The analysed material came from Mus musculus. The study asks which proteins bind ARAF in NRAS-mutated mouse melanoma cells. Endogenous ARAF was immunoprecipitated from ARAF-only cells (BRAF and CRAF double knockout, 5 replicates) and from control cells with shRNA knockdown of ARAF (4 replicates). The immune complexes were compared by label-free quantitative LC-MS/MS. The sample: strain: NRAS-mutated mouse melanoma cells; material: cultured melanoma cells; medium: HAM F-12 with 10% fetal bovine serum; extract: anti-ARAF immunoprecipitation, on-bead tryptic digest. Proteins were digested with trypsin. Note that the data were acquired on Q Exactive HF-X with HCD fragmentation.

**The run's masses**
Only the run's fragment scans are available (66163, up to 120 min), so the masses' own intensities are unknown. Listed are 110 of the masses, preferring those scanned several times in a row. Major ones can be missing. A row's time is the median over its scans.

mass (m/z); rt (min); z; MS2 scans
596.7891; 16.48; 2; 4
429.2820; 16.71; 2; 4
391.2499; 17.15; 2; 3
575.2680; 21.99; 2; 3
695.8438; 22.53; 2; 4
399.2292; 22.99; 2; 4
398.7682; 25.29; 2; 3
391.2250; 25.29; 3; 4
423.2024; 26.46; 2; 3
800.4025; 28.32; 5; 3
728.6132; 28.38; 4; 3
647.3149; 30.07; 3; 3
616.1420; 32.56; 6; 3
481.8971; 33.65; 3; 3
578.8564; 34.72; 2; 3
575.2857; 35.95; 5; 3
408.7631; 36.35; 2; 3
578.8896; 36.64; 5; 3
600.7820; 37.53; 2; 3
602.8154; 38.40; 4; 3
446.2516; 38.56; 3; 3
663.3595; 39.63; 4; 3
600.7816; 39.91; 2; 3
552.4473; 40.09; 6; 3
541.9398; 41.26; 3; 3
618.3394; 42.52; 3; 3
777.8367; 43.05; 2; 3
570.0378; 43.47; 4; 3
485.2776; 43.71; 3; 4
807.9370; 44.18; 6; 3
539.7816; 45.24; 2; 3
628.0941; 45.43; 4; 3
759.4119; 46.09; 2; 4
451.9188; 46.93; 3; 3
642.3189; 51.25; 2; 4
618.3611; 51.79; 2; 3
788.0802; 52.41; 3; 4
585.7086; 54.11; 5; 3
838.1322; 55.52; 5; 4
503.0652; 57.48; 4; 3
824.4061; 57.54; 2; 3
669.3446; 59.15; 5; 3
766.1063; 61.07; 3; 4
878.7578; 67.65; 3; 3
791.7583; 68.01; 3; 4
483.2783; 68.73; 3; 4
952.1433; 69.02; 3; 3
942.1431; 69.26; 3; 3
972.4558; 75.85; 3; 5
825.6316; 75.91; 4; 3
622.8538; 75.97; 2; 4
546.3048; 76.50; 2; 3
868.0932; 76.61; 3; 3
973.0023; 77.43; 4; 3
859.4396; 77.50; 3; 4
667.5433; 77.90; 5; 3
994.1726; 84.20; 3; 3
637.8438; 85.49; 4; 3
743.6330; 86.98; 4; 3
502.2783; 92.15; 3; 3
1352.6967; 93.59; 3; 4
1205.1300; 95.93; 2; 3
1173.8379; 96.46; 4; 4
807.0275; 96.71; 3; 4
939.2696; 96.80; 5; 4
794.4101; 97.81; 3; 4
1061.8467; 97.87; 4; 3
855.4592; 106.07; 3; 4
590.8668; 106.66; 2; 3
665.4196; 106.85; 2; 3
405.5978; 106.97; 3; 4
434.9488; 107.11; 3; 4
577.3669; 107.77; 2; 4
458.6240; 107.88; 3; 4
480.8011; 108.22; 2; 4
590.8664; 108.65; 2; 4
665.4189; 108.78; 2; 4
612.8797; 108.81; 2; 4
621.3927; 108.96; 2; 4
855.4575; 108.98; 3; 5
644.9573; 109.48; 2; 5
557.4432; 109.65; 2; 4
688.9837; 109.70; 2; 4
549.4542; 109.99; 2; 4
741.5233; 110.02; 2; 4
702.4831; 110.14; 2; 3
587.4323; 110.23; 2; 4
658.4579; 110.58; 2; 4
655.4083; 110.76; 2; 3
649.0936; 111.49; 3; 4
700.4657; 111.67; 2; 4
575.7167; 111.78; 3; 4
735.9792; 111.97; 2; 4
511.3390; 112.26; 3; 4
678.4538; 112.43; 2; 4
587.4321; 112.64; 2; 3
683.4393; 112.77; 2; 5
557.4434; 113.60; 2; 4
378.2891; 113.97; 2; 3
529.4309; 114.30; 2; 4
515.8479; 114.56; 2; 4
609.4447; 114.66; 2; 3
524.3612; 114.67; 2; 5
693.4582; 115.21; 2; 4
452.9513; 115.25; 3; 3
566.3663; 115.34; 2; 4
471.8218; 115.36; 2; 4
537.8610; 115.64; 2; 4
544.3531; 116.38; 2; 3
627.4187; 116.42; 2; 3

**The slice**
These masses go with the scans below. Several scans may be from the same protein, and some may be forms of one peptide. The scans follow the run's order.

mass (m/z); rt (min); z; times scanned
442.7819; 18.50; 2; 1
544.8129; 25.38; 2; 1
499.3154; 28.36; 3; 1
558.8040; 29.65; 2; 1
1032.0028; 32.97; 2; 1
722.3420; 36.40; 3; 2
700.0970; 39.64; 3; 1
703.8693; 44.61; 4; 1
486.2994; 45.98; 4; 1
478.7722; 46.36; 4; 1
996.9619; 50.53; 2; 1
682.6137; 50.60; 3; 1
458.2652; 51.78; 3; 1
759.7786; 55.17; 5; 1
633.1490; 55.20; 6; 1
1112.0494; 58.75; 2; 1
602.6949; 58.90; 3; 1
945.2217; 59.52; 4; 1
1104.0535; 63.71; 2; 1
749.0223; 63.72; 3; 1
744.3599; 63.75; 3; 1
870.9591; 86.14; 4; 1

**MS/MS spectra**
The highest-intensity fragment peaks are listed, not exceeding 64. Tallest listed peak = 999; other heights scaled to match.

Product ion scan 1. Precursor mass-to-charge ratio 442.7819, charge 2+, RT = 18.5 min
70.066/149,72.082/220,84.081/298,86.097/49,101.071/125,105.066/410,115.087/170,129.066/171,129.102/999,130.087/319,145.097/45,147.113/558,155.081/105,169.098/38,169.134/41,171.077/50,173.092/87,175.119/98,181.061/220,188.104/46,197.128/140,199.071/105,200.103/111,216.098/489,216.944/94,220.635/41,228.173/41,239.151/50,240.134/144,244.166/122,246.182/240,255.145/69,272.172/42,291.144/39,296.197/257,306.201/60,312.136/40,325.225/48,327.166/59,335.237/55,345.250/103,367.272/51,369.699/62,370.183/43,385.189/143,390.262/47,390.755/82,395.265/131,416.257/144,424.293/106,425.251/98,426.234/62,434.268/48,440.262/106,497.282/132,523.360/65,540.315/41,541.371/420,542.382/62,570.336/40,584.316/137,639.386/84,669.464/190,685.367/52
Fragment matches:
70.066	Imm-P
72.082	Imm-V
84.081	Imm-K-NH3
101.071	Imm-Q
129.102	y1-H2O
130.087	y1-NH3
147.113	y1
188.104	a2
199.071	b2-NH3
216.098	b2
228.173	y2-H2O
246.182	y2
296.197	int PVV
325.225	int KPV
327.166	b3-NH3
335.237	y6^2+
345.250	y3
390.755	y7-NH3^2+
395.265	int PVVV
424.293	int KPVV
434.268	precursor-NH3^2+
540.315	b5
541.371	y5
639.386	b6
669.464	y6
Match: SQKPVVVK 99%
Protein: Large ribosomal subunit protein eL28 (Rpl28, P41105)
Probably co-isolated: GAATSGPAPR, 2+, precursor 442.73. Ions: b2 129.066, y1 175.119, b3 200.103, y2 272.172, y4 440.262, y5 497.282, y6 584.316, y7 685.367

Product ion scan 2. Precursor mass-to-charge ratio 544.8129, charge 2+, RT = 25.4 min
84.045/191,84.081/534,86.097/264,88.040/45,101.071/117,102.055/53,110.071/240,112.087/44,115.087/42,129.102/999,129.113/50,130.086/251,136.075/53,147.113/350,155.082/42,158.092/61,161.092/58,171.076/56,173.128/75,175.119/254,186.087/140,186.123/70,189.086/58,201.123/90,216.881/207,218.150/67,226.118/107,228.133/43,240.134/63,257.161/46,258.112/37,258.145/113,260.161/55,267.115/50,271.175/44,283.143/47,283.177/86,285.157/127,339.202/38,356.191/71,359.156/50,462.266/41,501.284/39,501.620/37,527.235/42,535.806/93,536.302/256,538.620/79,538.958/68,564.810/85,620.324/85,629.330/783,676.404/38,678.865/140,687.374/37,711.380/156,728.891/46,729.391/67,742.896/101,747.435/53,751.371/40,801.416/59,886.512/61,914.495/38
Fragment matches:
86.097	Imm-L/I
112.087	Imm-R-NH3
129.113	Imm-R
158.092	a2
175.119	y1
186.087	b2
271.175	y2-NH3
462.266	y4
535.806	precursor-H2O^2+
536.302	precursor-NH3^2+
676.404	y6
747.435	y7
801.416	b8
886.512	y8-NH3
914.495	b9
Match: NARATLSSIR 99%
Protein: Large ribosomal subunit protein eL28 (Rpl28, P41105)

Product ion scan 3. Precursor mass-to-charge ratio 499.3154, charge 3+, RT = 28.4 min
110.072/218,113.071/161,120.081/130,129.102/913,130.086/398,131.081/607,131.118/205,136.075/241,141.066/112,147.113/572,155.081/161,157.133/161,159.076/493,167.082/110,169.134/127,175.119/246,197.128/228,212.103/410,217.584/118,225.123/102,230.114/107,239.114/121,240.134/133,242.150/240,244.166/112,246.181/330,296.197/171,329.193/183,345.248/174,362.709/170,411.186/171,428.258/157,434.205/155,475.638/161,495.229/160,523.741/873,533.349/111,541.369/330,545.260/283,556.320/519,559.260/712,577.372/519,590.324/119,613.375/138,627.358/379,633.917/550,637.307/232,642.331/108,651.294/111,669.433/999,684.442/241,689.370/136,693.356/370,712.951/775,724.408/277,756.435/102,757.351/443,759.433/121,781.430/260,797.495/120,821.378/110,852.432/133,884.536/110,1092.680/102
Against scan 1, the neutral mass is about 611.38 Da heavier. The peaks in common include that scan's y1, y2, y3 and y5.
Fragment matches:
129.102	y1-H2O
130.086	y1-NH3
131.081	a2
141.066	b2-H2O
147.113	y1
159.076	b2
212.103	b3-H2O
230.114	b3
246.181	y2
296.197	int PVV
345.248	y3
475.638	y13^3+
541.369	y5
577.372	y10^2+
633.917	y11^2+
669.433	y12^2+
712.951	y13^2+
Match: ASAILRSQKPVVVK 99%
Protein: Large ribosomal subunit protein eL28 (Rpl28, P41105)

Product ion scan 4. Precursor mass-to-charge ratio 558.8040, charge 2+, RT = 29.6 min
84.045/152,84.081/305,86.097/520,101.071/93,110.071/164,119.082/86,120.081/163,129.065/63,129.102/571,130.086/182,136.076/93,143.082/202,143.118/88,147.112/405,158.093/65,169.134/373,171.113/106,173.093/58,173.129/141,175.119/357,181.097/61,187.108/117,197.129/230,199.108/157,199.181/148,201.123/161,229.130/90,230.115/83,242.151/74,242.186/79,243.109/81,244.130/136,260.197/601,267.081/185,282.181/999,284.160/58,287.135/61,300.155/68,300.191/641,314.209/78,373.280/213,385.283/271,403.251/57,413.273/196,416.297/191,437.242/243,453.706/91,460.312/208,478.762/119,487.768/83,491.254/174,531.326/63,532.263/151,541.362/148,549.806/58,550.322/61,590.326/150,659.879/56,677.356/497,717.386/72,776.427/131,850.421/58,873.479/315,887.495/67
Fragment matches:
84.045	Imm-Q-NH3
101.071	Imm-Q
143.082	b2
158.093	y1-NH3
175.119	y1
244.130	b3
284.160	int PVS
437.242	y8^2+
478.762	y9-H2O^2+
487.768	y9^2+
491.254	y4
590.326	y5
677.356	y6
776.427	y7
873.479	y8
Match: AATPVSVTSQR 99%
Protein: Transcription initiation factor TFIID subunit 9B (Taf9b, Q6NZA9)

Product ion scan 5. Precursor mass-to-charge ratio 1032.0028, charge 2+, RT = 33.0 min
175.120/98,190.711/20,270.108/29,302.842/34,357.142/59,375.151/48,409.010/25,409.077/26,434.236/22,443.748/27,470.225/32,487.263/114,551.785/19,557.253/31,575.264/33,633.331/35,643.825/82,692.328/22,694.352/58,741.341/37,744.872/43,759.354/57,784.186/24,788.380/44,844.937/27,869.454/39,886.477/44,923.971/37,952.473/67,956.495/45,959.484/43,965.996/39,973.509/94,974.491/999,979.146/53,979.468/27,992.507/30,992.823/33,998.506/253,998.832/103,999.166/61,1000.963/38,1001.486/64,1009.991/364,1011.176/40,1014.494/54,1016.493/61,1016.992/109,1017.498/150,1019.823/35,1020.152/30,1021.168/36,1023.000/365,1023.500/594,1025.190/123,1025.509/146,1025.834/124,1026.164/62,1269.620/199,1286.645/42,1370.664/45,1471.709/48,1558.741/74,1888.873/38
Fragment matches:
175.120	y1
270.108	b3-H2O
357.142	b4-H2O
375.151	b4
434.236	y4
470.225	b5-H2O
551.785	y10^2+
557.253	b6-H2O
575.264	b6
633.331	y6
643.825	y12^2+
694.352	y13^2+
744.872	y14^2+
759.354	b8-H2O
788.380	y15^2+
844.937	y16^2+
869.454	y8-NH3
886.477	y8
923.971	y18^2+
956.495	y9-NH3
973.509	y9
974.491	y19^2+
1023.000	precursor-H2O^2+
1023.500	precursor-NH3^2+
1269.620	y12-NH3
1286.645	y12
1370.664	y13-NH3
1471.709	y14-NH3
1558.741	y15-NH3
1888.873	b19
Match: DTASLSTTPSESPRAQATSR 99%
Protein: Gephyrin (Gphn, A0JNY3)

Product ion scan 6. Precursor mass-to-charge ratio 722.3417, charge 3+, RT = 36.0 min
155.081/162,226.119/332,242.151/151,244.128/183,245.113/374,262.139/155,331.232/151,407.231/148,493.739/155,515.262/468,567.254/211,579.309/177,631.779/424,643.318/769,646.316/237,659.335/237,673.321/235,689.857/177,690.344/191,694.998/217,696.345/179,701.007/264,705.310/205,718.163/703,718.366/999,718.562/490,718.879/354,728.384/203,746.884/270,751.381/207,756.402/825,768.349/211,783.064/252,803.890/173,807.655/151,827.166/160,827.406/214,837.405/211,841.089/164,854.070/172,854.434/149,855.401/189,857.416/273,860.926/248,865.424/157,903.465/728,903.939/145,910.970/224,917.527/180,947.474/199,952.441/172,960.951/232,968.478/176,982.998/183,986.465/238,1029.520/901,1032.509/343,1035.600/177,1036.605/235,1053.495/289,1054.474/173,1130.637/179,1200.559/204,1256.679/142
Fragment matches:
245.113	y2
493.739	b8^2+
515.262	y5
567.254	b9^2+
631.779	b10^2+
643.318	y6
701.007	precursor-CH4SO^3+
705.310	b11^2+
728.384	b6
756.402	y7
857.416	b7
903.465	y8
903.939	b14^2+
952.441	b16-NH3^2+
960.951	b16^2+
968.478	b8-H2O
986.465	b8
1032.509	y9
Match: RKPMSQEEM[Oxidation]EFIQRGGPE 99%
Protein: Alpha-ketoglutarate dehydrogenase component 4 (Kgd4, Q9CQX8)

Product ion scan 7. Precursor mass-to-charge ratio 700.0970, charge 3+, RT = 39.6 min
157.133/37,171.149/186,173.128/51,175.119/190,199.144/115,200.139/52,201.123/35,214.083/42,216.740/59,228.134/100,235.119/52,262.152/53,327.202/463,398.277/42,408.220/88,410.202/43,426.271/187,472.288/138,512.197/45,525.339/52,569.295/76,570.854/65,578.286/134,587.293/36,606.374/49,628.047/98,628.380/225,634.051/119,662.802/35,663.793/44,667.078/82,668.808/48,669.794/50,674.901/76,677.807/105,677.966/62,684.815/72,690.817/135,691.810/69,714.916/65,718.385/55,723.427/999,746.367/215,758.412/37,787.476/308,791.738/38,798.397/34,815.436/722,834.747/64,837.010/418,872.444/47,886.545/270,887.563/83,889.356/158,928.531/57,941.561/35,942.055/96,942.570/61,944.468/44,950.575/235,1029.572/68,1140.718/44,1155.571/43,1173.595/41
Fragment matches:
171.149	a2
175.119	y1
199.144	b2
200.139	int VQ-CO
228.134	int VQ
235.119	int PH
327.202	b3
398.277	a4
426.271	b4
525.339	b5
570.854	y9^2+
606.374	y10^2+
634.051	y16^3+
667.078	y17^3+
674.901	y11^2+
714.916	y12-NH3^2+
723.427	y12^2+
787.476	y13^2+
837.010	y14^2+
886.545	y15^2+
941.561	b9-NH3
942.055	y16-NH3^2+
950.575	y16^2+
Match: VVQVVKPHAPLIKFPNRR 99%
Protein: Alpha-ketoglutarate dehydrogenase component 4 (Kgd4, Q9CQX8)

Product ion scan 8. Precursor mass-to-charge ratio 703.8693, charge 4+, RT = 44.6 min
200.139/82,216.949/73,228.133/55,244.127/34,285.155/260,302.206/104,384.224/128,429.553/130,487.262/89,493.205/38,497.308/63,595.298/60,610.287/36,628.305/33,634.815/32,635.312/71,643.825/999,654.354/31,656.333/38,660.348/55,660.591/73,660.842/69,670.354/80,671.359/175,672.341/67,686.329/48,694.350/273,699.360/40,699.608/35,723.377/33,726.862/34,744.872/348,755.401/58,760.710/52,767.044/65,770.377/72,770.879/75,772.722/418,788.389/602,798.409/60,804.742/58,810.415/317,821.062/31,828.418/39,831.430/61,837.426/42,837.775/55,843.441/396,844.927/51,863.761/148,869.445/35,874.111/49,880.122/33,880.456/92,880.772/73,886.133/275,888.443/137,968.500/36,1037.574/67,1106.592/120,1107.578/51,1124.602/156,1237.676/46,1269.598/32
Against scan 5, the neutral mass is about 749.46 Da heavier. The peaks in common include scan 5's y12^2+, y13^2+, y14^2+, y15^2+ and y16^2+. Shifted by that mass: scan 5's b4 to 1124.602 (b11 here).
Fragment matches:
200.139	int VQ-CO
228.133	int VQ
285.155	b3
384.224	b4
429.553	y12^3+
487.262	y9^2+
497.308	b5
595.298	y11^2+
628.305	int PRDTAS
634.815	y12-H2O^2+
635.312	y12-NH3^2+
643.825	y12^2+
654.354	b13-NH3^2+
694.350	y13^2+
699.360	precursor-H2O^4+
699.608	precursor-NH3^4+
744.872	y14^2+
755.401	b15-NH3^2+
772.722	y22^3+
788.389	y15^2+
810.415	y23^3+
843.441	y24^3+
844.927	y16^2+
880.122	b26^3+
880.456	b26^3+ 13C
886.133	y25^3+
888.443	y17^2+
1037.574	b10
1106.592	b11-H2O
1107.578	b11-NH3
1124.602	b11
Match: GVQVLPRDTASLSTTPSESPRAQATSR 99%
Protein: Gephyrin (Gphn, A0JNY3)

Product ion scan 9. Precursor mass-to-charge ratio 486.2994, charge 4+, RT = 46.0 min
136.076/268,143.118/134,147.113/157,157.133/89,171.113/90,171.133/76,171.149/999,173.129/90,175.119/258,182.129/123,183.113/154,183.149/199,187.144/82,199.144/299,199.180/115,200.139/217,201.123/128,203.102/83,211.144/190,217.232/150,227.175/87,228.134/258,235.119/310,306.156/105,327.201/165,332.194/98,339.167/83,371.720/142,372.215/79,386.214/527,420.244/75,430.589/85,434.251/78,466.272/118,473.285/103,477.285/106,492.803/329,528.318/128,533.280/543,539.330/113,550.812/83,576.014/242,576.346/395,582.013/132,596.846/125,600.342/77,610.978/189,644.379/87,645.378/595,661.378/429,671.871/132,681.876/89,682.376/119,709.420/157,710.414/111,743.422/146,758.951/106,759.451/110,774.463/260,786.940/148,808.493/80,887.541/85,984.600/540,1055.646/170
Against scan 7, the neutral mass is about 156.10 Da lighter. Recurring here: scan 7's b2, b3 and y1. Shifted by that mass, divided by the ion's charge: scan 7's y9^2+ to 492.803 (y8^2+ here), y11^2+ to 596.846 (y10^2+ here), y12^2+ to 645.378 (y11^2+ here), y13^2+ to 709.420 (y12^2+ here), y14^2+ to 758.951 (y13^2+ here).
Fragment matches:
171.149	a2
175.119	y1
183.149	int PL-CO
199.144	b2
199.180	int LI-CO
200.139	int VQ-CO
211.144	int PL
227.175	int LI
228.134	int VQ
235.119	int PH
306.156	int PHA
327.201	b3
386.214	y3
430.589	y11^3+
434.251	int KPHA
473.285	y12^3+
492.803	y8^2+
528.318	b10^2+
533.280	y4
539.330	y14^3+
576.346	b11-NH3^2+
582.013	y15^3+
596.846	y10^2+
645.378	y11^2+
661.378	y5
709.420	y12^2+
758.951	y13^2+
759.451	y13^2+ 13C
774.463	y6
808.493	y14^2+
887.541	b8
984.600	y8
1055.646	b10
Match: VVQVVKPHAPLIKFPNR 99%
Protein: Alpha-ketoglutarate dehydrogenase component 4 (Kgd4, Q9CQX8)

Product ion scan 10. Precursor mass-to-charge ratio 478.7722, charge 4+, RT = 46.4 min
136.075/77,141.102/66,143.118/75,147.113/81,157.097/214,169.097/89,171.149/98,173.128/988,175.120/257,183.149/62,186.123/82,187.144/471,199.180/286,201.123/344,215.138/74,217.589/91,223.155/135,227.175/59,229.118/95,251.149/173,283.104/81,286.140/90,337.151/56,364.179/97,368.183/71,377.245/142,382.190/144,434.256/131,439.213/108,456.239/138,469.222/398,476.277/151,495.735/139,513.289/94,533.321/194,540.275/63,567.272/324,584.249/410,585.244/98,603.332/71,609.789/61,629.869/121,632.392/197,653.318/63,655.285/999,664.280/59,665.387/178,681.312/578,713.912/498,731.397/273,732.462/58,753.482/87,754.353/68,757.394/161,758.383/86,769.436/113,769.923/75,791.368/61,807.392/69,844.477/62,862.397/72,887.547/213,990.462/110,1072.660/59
Fragment matches:
173.128	a2
175.120	y1
201.123	b2
286.140	int GVE
434.256	y3
476.277	y14^3+
533.321	y4
540.275	int PAADGK
629.869	y12^2+
632.392	y5
665.387	y13^2+
713.912	y14^2+
731.397	b16-NH3^2+
769.436	y15-H2O^2+
769.923	y15-NH3^2+
887.547	y8
1072.660	y10
Match: TVGVEPAADGKGVVVVMKR 99%
Protein: Large ribosomal subunit protein eL28 (Rpl28, P41105)
Probably co-isolated: HIMGQNVADYMR, 3+, precursor 478.89. Ions: b2 251.149, b3 382.190, b4 439.213, y3 469.222, b5 567.272, y4 584.249, y5 655.285, b6 681.312, y6 754.353

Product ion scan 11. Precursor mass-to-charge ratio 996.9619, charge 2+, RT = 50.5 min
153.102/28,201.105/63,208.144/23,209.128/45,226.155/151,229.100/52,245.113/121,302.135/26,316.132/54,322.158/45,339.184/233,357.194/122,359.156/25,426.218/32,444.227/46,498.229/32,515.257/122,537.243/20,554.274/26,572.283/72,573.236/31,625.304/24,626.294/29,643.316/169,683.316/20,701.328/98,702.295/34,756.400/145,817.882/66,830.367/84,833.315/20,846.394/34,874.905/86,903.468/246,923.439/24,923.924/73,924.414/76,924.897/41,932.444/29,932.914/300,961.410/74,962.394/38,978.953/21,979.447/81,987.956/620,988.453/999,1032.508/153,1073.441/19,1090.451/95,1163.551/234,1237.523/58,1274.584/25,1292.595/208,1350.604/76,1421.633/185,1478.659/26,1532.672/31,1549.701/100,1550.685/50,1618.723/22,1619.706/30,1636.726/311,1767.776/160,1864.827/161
Against scan 6, this peptide measures about 172.09 Da lighter. Recurring here: scan 6's y2, y5, y6, y7, y8 and y9. Moved by the same mass, divided by the ion's charge: that scan's b14^2+ to 817.882 (b13^2+ here), b16^2+ to 874.905 (b15^2+ here).
Fragment matches:
201.105	int PM-CO
208.144	b2-H2O
209.128	b2-NH3
226.155	b2
229.100	int PM
245.113	y2
302.135	y3
316.132	int PMS
339.184	b3-H2O
357.194	b3
359.156	y4
426.218	b4-H2O
444.227	b4
498.229	y5-NH3
515.257	y5
554.274	b5-H2O
572.283	b5
573.236	int PMSQE
625.304	y6-H2O
626.294	y6-NH3
643.316	y6
683.316	b6-H2O
701.328	b6
756.400	y7
817.882	b13^2+
830.367	b7
846.394	b14^2+
874.905	b15^2+
903.468	y8
923.439	b16^2+
932.914	y16^2+
961.410	b8
987.956	precursor-H2O^2+
988.453	precursor-NH3^2+
1032.508	y9
1090.451	b9
1163.551	y10
1237.523	b10
1274.584	y11-H2O
1292.595	y11
1350.604	b11
1421.633	y12
1478.659	b12
1532.672	y13-NH3
1549.701	y13
1618.723	y14-H2O
1619.706	y14-NH3
1636.726	y14
1767.776	y15
1864.827	y16
Match: KPMSQEEMEFIQRGGPE 99%
Protein: Alpha-ketoglutarate dehydrogenase component 4 (Kgd4, Q9CQX8)

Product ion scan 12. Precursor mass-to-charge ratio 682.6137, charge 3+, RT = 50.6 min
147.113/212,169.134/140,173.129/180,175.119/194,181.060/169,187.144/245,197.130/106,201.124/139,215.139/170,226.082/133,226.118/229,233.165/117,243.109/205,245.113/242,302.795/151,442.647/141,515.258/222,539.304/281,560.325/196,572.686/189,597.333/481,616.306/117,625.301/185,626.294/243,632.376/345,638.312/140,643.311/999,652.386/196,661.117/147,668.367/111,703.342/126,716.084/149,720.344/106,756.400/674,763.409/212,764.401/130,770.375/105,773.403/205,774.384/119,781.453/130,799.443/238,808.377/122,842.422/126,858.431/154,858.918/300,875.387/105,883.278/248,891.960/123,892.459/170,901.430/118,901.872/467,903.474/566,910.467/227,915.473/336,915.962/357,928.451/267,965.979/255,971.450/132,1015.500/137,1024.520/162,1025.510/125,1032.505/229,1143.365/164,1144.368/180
Fragment matches:
245.113	y2
515.258	y5
625.301	y6-H2O
626.294	y6-NH3
643.311	y6
756.400	y7
883.278	b7
903.474	y8
1015.500	y9-NH3
1032.505	y9
1143.365	b9
1144.368	b9 13C
Match: KPMSQEEMEFIQRGGPE with an iron(III) ion in place of three protons (+52.911 Da); the site is not settled 40%
Protein: Alpha-ketoglutarate dehydrogenase component 4 (Kgd4, Q9CQX8), if the peptide is right

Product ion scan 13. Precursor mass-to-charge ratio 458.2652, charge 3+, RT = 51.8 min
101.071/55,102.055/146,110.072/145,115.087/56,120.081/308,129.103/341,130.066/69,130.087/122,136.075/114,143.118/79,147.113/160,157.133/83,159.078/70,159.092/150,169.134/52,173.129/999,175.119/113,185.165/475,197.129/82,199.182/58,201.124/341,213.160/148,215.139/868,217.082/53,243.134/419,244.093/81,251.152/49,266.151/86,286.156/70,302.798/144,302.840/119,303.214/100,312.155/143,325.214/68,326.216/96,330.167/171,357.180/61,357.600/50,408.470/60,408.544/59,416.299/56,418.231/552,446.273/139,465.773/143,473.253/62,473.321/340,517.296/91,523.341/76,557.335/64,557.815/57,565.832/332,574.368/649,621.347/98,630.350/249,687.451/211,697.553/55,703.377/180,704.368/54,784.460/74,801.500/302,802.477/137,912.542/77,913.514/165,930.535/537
Fragment matches:
102.055	Imm-E
129.103	y1-H2O
130.087	y1-NH3
147.113	y1
159.078	int TG
173.129	int SI-CO
201.124	int SI
215.139	a2
217.082	int ES
243.134	b2
244.093	int EN
303.214	y2
312.155	b3-H2O
330.167	b3
357.180	int IEN
416.299	y3
465.773	y8^2+
473.321	y4
557.335	y5-NH3
565.832	y10^2+
574.368	y5
621.347	y11-H2O^2+
630.350	y11^2+
687.451	y6
784.460	y7-NH3
801.500	y7
913.514	y8-NH3
930.535	y8
Match: LESIENLTGLRK 99%
Protein: Proliferation marker protein Ki-67 (Mki67, E9PVX6)

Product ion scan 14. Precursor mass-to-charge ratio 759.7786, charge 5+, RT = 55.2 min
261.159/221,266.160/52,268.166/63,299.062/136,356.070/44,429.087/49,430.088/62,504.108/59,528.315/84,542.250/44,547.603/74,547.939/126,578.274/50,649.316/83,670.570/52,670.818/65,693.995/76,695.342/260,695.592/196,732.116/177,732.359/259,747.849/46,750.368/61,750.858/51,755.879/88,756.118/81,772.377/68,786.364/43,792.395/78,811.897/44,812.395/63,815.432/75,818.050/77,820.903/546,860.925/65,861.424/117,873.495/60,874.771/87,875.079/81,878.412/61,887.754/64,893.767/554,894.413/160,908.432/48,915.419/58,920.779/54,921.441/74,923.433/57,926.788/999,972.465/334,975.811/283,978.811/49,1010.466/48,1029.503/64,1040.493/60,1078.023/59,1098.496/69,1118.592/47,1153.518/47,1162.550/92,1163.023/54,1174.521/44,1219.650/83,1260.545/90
Fragment matches:
266.160	b2
268.166	int IPG
547.603	y16^3+
547.939	y16^3+ 13C
578.274	y6
649.316	y7
772.377	y15^2+
786.364	y8
811.897	y16-H2O^2+
812.395	y16-NH3^2+
820.903	y16^2+
861.424	b7
908.432	b16^2+
923.433	y9
972.465	b17^2+
1010.466	y10
1029.503	b9
1078.023	y21-H2O^2+
1260.545	y12
Match: KHPFYTSPALFM[Oxidation]ANHGQPIPGLISYSHHATGSADK as its M+1 isotope 80%; or KHPFYTSPALFMANH[Oxidation]GQPIPGLISYSHHATGSADK as its M+1 isotope 5%
Protein: Gephyrin (Gphn, A0JNY3)

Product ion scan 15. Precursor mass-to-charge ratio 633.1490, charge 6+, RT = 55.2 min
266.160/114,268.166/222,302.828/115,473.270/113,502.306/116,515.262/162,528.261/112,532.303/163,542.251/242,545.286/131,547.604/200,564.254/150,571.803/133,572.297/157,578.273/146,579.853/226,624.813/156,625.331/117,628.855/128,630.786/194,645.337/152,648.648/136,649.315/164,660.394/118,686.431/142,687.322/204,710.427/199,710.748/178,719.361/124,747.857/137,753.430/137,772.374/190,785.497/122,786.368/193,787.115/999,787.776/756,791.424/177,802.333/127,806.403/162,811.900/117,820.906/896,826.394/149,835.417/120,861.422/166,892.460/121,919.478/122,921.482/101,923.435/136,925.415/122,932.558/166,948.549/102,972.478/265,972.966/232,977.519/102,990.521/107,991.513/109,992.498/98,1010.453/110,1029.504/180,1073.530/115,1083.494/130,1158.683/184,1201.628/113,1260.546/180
Fragment matches:
266.160	b2
268.166	int IPG
515.262	b9^2+
547.604	y16^3+
571.803	b10^2+
578.273	y6
630.786	y12^2+
645.337	b11^2+
648.648	b17^3+
649.315	y7
687.322	y13^2+
772.374	y15^2+
786.368	y8
811.900	y16-H2O^2+
820.906	y16^2+
861.422	b7
923.435	y9
972.478	b17^2+
1010.453	y10
1029.504	b9
1260.546	y12
Match: KHPFYTSPALFM[Oxidation]ANHGQPIPGLISYSHHATGSADK 90%
Protein: Gephyrin (Gphn, A0JNY3)

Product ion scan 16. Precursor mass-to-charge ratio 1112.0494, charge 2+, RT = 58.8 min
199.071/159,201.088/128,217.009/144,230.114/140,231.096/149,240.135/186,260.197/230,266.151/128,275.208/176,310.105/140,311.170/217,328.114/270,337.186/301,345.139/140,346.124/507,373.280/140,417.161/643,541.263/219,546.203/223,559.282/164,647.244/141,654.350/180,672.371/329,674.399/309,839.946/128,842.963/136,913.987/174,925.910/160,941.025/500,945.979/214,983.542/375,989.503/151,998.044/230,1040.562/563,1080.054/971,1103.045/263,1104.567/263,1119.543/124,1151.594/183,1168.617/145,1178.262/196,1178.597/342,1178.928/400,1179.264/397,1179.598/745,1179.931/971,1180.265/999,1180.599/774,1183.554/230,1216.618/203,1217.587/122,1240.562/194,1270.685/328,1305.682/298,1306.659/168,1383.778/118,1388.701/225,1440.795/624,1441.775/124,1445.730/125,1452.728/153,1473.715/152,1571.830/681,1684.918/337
Fragment matches:
260.197	y2
373.280	y3
674.399	y6
839.946	y15^2+
913.987	y17-CH4SO^2+
925.910	b18^2+
945.979	y17^2+
983.542	y9
989.503	y18^2+
1040.562	y10
1080.054	precursor-CH4SO^2+
1103.045	precursor-H2O^2+
1119.543	b11-CH4SO
1151.594	y11-NH3
1168.617	y11
1183.554	b11
1240.562	b12
1305.682	y12
1452.728	y13
Match: GSTSPDLLM[Oxidation]HQGPPDTAEIIK 99%
Protein: Alpha-ketoglutarate dehydrogenase component 4 (Kgd4, Q9CQX8)

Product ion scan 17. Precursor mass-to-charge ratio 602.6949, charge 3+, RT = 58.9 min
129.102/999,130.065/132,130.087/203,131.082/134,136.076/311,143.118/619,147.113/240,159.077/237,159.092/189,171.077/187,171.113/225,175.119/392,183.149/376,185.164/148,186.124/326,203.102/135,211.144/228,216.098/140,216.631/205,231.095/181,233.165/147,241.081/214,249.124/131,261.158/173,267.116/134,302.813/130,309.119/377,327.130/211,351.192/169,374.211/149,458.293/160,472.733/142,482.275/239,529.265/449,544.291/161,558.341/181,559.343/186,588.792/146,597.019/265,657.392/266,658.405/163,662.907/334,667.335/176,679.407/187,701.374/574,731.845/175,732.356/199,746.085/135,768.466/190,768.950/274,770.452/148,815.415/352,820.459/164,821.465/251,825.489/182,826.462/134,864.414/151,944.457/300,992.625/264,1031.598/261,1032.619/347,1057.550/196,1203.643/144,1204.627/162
Fragment matches:
175.119	y1
482.275	b4
597.019	precursor-NH3^3+
662.907	y12^2+
768.466	y7
768.950	y14^2+
825.489	y15^2+
Match: RIPDSIISRGVQVLPR 90%
Protein: Gephyrin (Gphn, A0JNY3)

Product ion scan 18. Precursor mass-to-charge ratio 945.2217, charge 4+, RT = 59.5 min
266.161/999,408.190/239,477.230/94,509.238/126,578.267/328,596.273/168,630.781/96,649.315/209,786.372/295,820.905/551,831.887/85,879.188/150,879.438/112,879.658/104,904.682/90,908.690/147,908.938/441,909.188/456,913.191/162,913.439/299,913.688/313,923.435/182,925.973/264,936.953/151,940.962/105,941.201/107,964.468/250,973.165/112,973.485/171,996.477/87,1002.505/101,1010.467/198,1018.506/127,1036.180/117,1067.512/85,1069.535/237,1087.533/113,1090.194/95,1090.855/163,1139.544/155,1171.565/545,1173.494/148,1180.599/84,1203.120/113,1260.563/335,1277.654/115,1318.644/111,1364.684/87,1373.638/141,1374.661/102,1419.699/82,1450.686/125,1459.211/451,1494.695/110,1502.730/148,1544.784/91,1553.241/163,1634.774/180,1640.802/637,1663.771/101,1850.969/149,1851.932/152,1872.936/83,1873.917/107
Relative to scan 15, the neutral mass is about 15.99 Da lighter. Shared peaks include scan 15's y6, y7, y8, y9, y10, y12, y12^2+ and y16^2+. Moved by the same mass, divided by the ion's charge: that scan's b17^2+ to 964.468.
Fragment matches:
266.161	b2
408.190	int PFY
477.230	y5
509.238	int PFYT
578.267	y6
596.273	int PFYTS
630.781	y12^2+
649.315	y7
786.372	y8
820.905	y16^2+
879.438	y25^3+
913.191	y34^4+
913.439	y34^4+ 13C
913.688	y34^4+ 13C2
923.435	y9
925.973	y18^2+
940.962	precursor-NH3^4+
964.468	b17^2+
973.165	y28^3+
1010.467	y10
1018.506	y20^2+
1069.535	b19^2+
1090.194	y31^3+
1171.565	y33^3+
1203.120	b22^2+
1260.563	y12
1318.644	y25^2+
1373.638	y13
1419.699	b26-NH3^2+
1450.686	y28-NH3^2+
1459.211	y28^2+
1502.730	y29^2+
1553.241	y30^2+
1634.774	y31^2+
1640.802	y16
1850.969	y18
Match: KHPFYTSPALFMANHGQPIPGLISYSHHATGSADK 99%
Protein: Gephyrin (Gphn, A0JNY3)

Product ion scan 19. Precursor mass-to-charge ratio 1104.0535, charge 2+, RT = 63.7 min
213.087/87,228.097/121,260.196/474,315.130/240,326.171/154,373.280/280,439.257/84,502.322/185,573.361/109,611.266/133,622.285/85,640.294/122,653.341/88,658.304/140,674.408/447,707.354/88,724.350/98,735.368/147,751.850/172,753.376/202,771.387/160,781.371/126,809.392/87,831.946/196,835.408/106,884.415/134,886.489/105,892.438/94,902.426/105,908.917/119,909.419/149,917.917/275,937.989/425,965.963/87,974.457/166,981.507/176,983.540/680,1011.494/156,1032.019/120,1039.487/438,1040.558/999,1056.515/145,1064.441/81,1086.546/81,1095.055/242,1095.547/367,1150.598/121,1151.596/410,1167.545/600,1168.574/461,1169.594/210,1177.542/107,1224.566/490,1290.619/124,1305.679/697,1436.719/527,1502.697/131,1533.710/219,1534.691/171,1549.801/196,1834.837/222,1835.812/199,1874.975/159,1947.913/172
Compared with scan 16, the neutral mass is about 15.99 Da lighter. Shared peaks include scan 16's y2, y3, y6, y9, y10 and y12. Moved by the same mass, divided by the ion's charge: that scan's b11 to 1167.545, b12 to 1224.566, b18^2+ to 917.917, y13 to 1436.719, y15^2+ to 831.946.
Fragment matches:
213.087	int PD
228.097	b3-H2O
260.196	y2
315.130	b4-H2O
326.171	int PDL
373.280	y3
439.257	int PDLL
502.322	y4
573.361	y5
611.266	int PPDTAE
640.294	b7-H2O
653.341	y12^2+
658.304	b7
674.408	y6
707.354	int PDLLMH
753.376	b8-H2O
771.387	b8
831.946	y15^2+
884.415	b9-H2O
886.489	y8
902.426	b9
908.917	b18-H2O^2+
909.419	b18-H2O^2+ 13C
917.917	b18^2+
937.989	y17^2+
974.457	b19^2+
981.507	y18^2+
983.540	y9
1011.494	a10
1032.019	y19^2+
1039.487	b10
1040.558	y10
1095.055	precursor-H2O^2+
1095.547	precursor-NH3^2+
1150.598	y11-H2O
1151.596	y11-NH3
1167.545	b11
1224.566	b12
1305.679	y12
1436.719	y13
1533.710	b15
1549.801	y14
1834.837	b18
1874.975	y17
1947.913	b19
Match: GSTSPDLLMHQGPPDTAEIIK 99%
Protein: Alpha-ketoglutarate dehydrogenase component 4 (Kgd4, Q9CQX8)

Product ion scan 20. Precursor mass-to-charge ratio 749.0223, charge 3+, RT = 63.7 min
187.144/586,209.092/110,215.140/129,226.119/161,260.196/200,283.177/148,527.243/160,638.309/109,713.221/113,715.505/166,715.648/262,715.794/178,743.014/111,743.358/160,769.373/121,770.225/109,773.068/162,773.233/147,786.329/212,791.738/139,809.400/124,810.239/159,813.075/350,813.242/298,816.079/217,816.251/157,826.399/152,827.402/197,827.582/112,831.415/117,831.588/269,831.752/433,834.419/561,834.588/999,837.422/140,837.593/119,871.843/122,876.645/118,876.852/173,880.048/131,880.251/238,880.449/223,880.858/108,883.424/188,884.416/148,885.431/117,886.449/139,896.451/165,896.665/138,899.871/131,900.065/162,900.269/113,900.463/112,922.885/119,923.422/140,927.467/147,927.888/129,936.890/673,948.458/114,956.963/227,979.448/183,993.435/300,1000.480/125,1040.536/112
Fragment matches: no assignments
Match: unknown

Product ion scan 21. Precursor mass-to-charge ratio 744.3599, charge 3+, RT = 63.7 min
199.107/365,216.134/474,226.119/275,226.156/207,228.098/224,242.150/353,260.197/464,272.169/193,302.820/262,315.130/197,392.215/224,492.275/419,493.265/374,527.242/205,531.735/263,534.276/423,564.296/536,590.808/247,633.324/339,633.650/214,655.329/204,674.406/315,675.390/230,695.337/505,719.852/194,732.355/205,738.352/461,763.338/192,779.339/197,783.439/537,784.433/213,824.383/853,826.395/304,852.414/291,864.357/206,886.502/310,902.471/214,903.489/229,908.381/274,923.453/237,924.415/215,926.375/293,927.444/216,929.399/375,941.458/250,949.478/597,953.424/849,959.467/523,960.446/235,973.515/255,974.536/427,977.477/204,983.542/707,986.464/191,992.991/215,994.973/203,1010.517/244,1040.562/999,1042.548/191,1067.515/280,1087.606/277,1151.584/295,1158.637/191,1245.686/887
Fragment matches:
228.098	b3-H2O
260.197	y2
315.130	b4-H2O
492.275	y9^2+
674.406	y6
738.352	precursor-H2O^3+
779.339	b15^2+
886.502	y8
908.381	b9-H2O
926.375	b9
941.458	y17-NH3^2+
983.542	y9
1040.562	y10
1151.584	y11-NH3
Match: GSTSPDLLMHQGPPDTAEIIK, carrying an aluminium ion in place of three protons (+23.958 Da) at an undetermined site 40%
Protein: Alpha-ketoglutarate dehydrogenase component 4 (Kgd4, Q9CQX8), if the peptide is right

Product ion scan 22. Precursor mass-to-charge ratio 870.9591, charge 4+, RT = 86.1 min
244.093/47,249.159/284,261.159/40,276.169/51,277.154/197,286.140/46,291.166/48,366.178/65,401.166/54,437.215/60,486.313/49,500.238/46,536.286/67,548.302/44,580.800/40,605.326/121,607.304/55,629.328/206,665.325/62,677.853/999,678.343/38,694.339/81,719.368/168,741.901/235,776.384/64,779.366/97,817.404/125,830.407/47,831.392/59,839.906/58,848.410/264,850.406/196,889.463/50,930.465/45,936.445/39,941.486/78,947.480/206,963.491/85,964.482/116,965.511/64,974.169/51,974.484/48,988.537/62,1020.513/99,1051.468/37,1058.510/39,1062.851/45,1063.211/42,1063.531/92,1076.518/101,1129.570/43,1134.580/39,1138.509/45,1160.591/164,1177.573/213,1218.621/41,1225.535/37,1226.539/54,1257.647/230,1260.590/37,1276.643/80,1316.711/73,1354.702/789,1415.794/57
Fragment matches:
244.093	int GAD
249.159	a2
277.154	b2
286.140	int DGL
291.166	y3
401.166	int DDGL
548.302	y6
605.326	y7
719.368	y8
776.384	b7
817.404	y16-H2O^2+
830.407	y9-H2O
831.392	y9-NH3
848.410	y9
889.463	b8
947.480	y10
1058.510	y11-H2O
1076.518	y11
1177.573	y12
1276.643	y13
1316.711	b12
Match: IYVDDGLISLQVKEKGADFLVTEVENGGSLGSK 90%
Protein: Pyruvate kinase PKM (Pkm, P52480)

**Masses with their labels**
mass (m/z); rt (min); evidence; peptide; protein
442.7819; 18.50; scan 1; SQKPVVVK; Rpl28
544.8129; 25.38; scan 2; NARATLSSIR; Rpl28
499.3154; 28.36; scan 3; ASAILRSQKPVVVK; Rpl28
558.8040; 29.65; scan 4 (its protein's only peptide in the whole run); AATPVSVTSQR; Taf9b (rests on one peptide)
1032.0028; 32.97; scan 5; DTASLSTTPSESPRAQATSR; Gphn
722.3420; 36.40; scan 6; RKPMSQEEM[Oxidation]EFIQRGGPE; Kgd4
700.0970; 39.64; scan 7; VVQVVKPHAPLIKFPNRR; Kgd4
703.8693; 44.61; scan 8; GVQVLPRDTASLSTTPSESPRAQATSR; Gphn
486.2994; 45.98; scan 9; VVQVVKPHAPLIKFPNR; Kgd4
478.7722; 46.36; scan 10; TVGVEPAADGKGVVVVMKR; Rpl28
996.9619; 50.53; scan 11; KPMSQEEMEFIQRGGPE; Kgd4
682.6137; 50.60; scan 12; KPMSQEEMEFIQRGGPE with an iron(III) ion in place of three protons (+52.911 Da) (unlocalised) (only a guess); Kgd4, if the peptide is right
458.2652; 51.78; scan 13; LESIENLTGLRK; Mki67
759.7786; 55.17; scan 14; KHPFYTSPALFM[Oxidation]ANHGQPIPGLISYSHHATGSADK as its M+1 isotope (site uncertain); Gphn
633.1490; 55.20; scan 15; KHPFYTSPALFM[Oxidation]ANHGQPIPGLISYSHHATGSADK; Gphn
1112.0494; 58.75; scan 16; GSTSPDLLM[Oxidation]HQGPPDTAEIIK; Kgd4
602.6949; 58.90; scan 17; RIPDSIISRGVQVLPR; Gphn
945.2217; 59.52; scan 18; KHPFYTSPALFMANHGQPIPGLISYSHHATGSADK; Gphn
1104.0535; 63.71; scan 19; GSTSPDLLMHQGPPDTAEIIK; Kgd4
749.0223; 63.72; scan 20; unassigned; -
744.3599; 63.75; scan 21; GSTSPDLLMHQGPPDTAEIIK, carrying an aluminium ion in place of three protons (+23.958 Da) at an undetermined site (only a guess); Kgd4, if the peptide is right
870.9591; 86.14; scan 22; IYVDDGLISLQVKEKGADFLVTEVENGGSLGSK; Pkm

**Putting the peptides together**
- Scans 1, 2, 3 and 10: 4 peptides of Large ribosomal subunit protein eL28 (Rpl28, P41105). These scans cover residues 48-66, 85-94 and 114-127 of its 137 residues.
- Scans 5, 8, 14, 15, 17 and 18: 4 peptides of Gephyrin (Gphn, A0JNY3). These scans cover residues 244-314 of its 772 residues.
- Scans 6, 7, 9, 11, 16 and 19: 5 peptides of Alpha-ketoglutarate dehydrogenase component 4 (Kgd4, Q9CQX8). These scans cover residues 11-28, 57-77 and 85-102 of its 102 residues. Scans 12 and 21 may belong here too.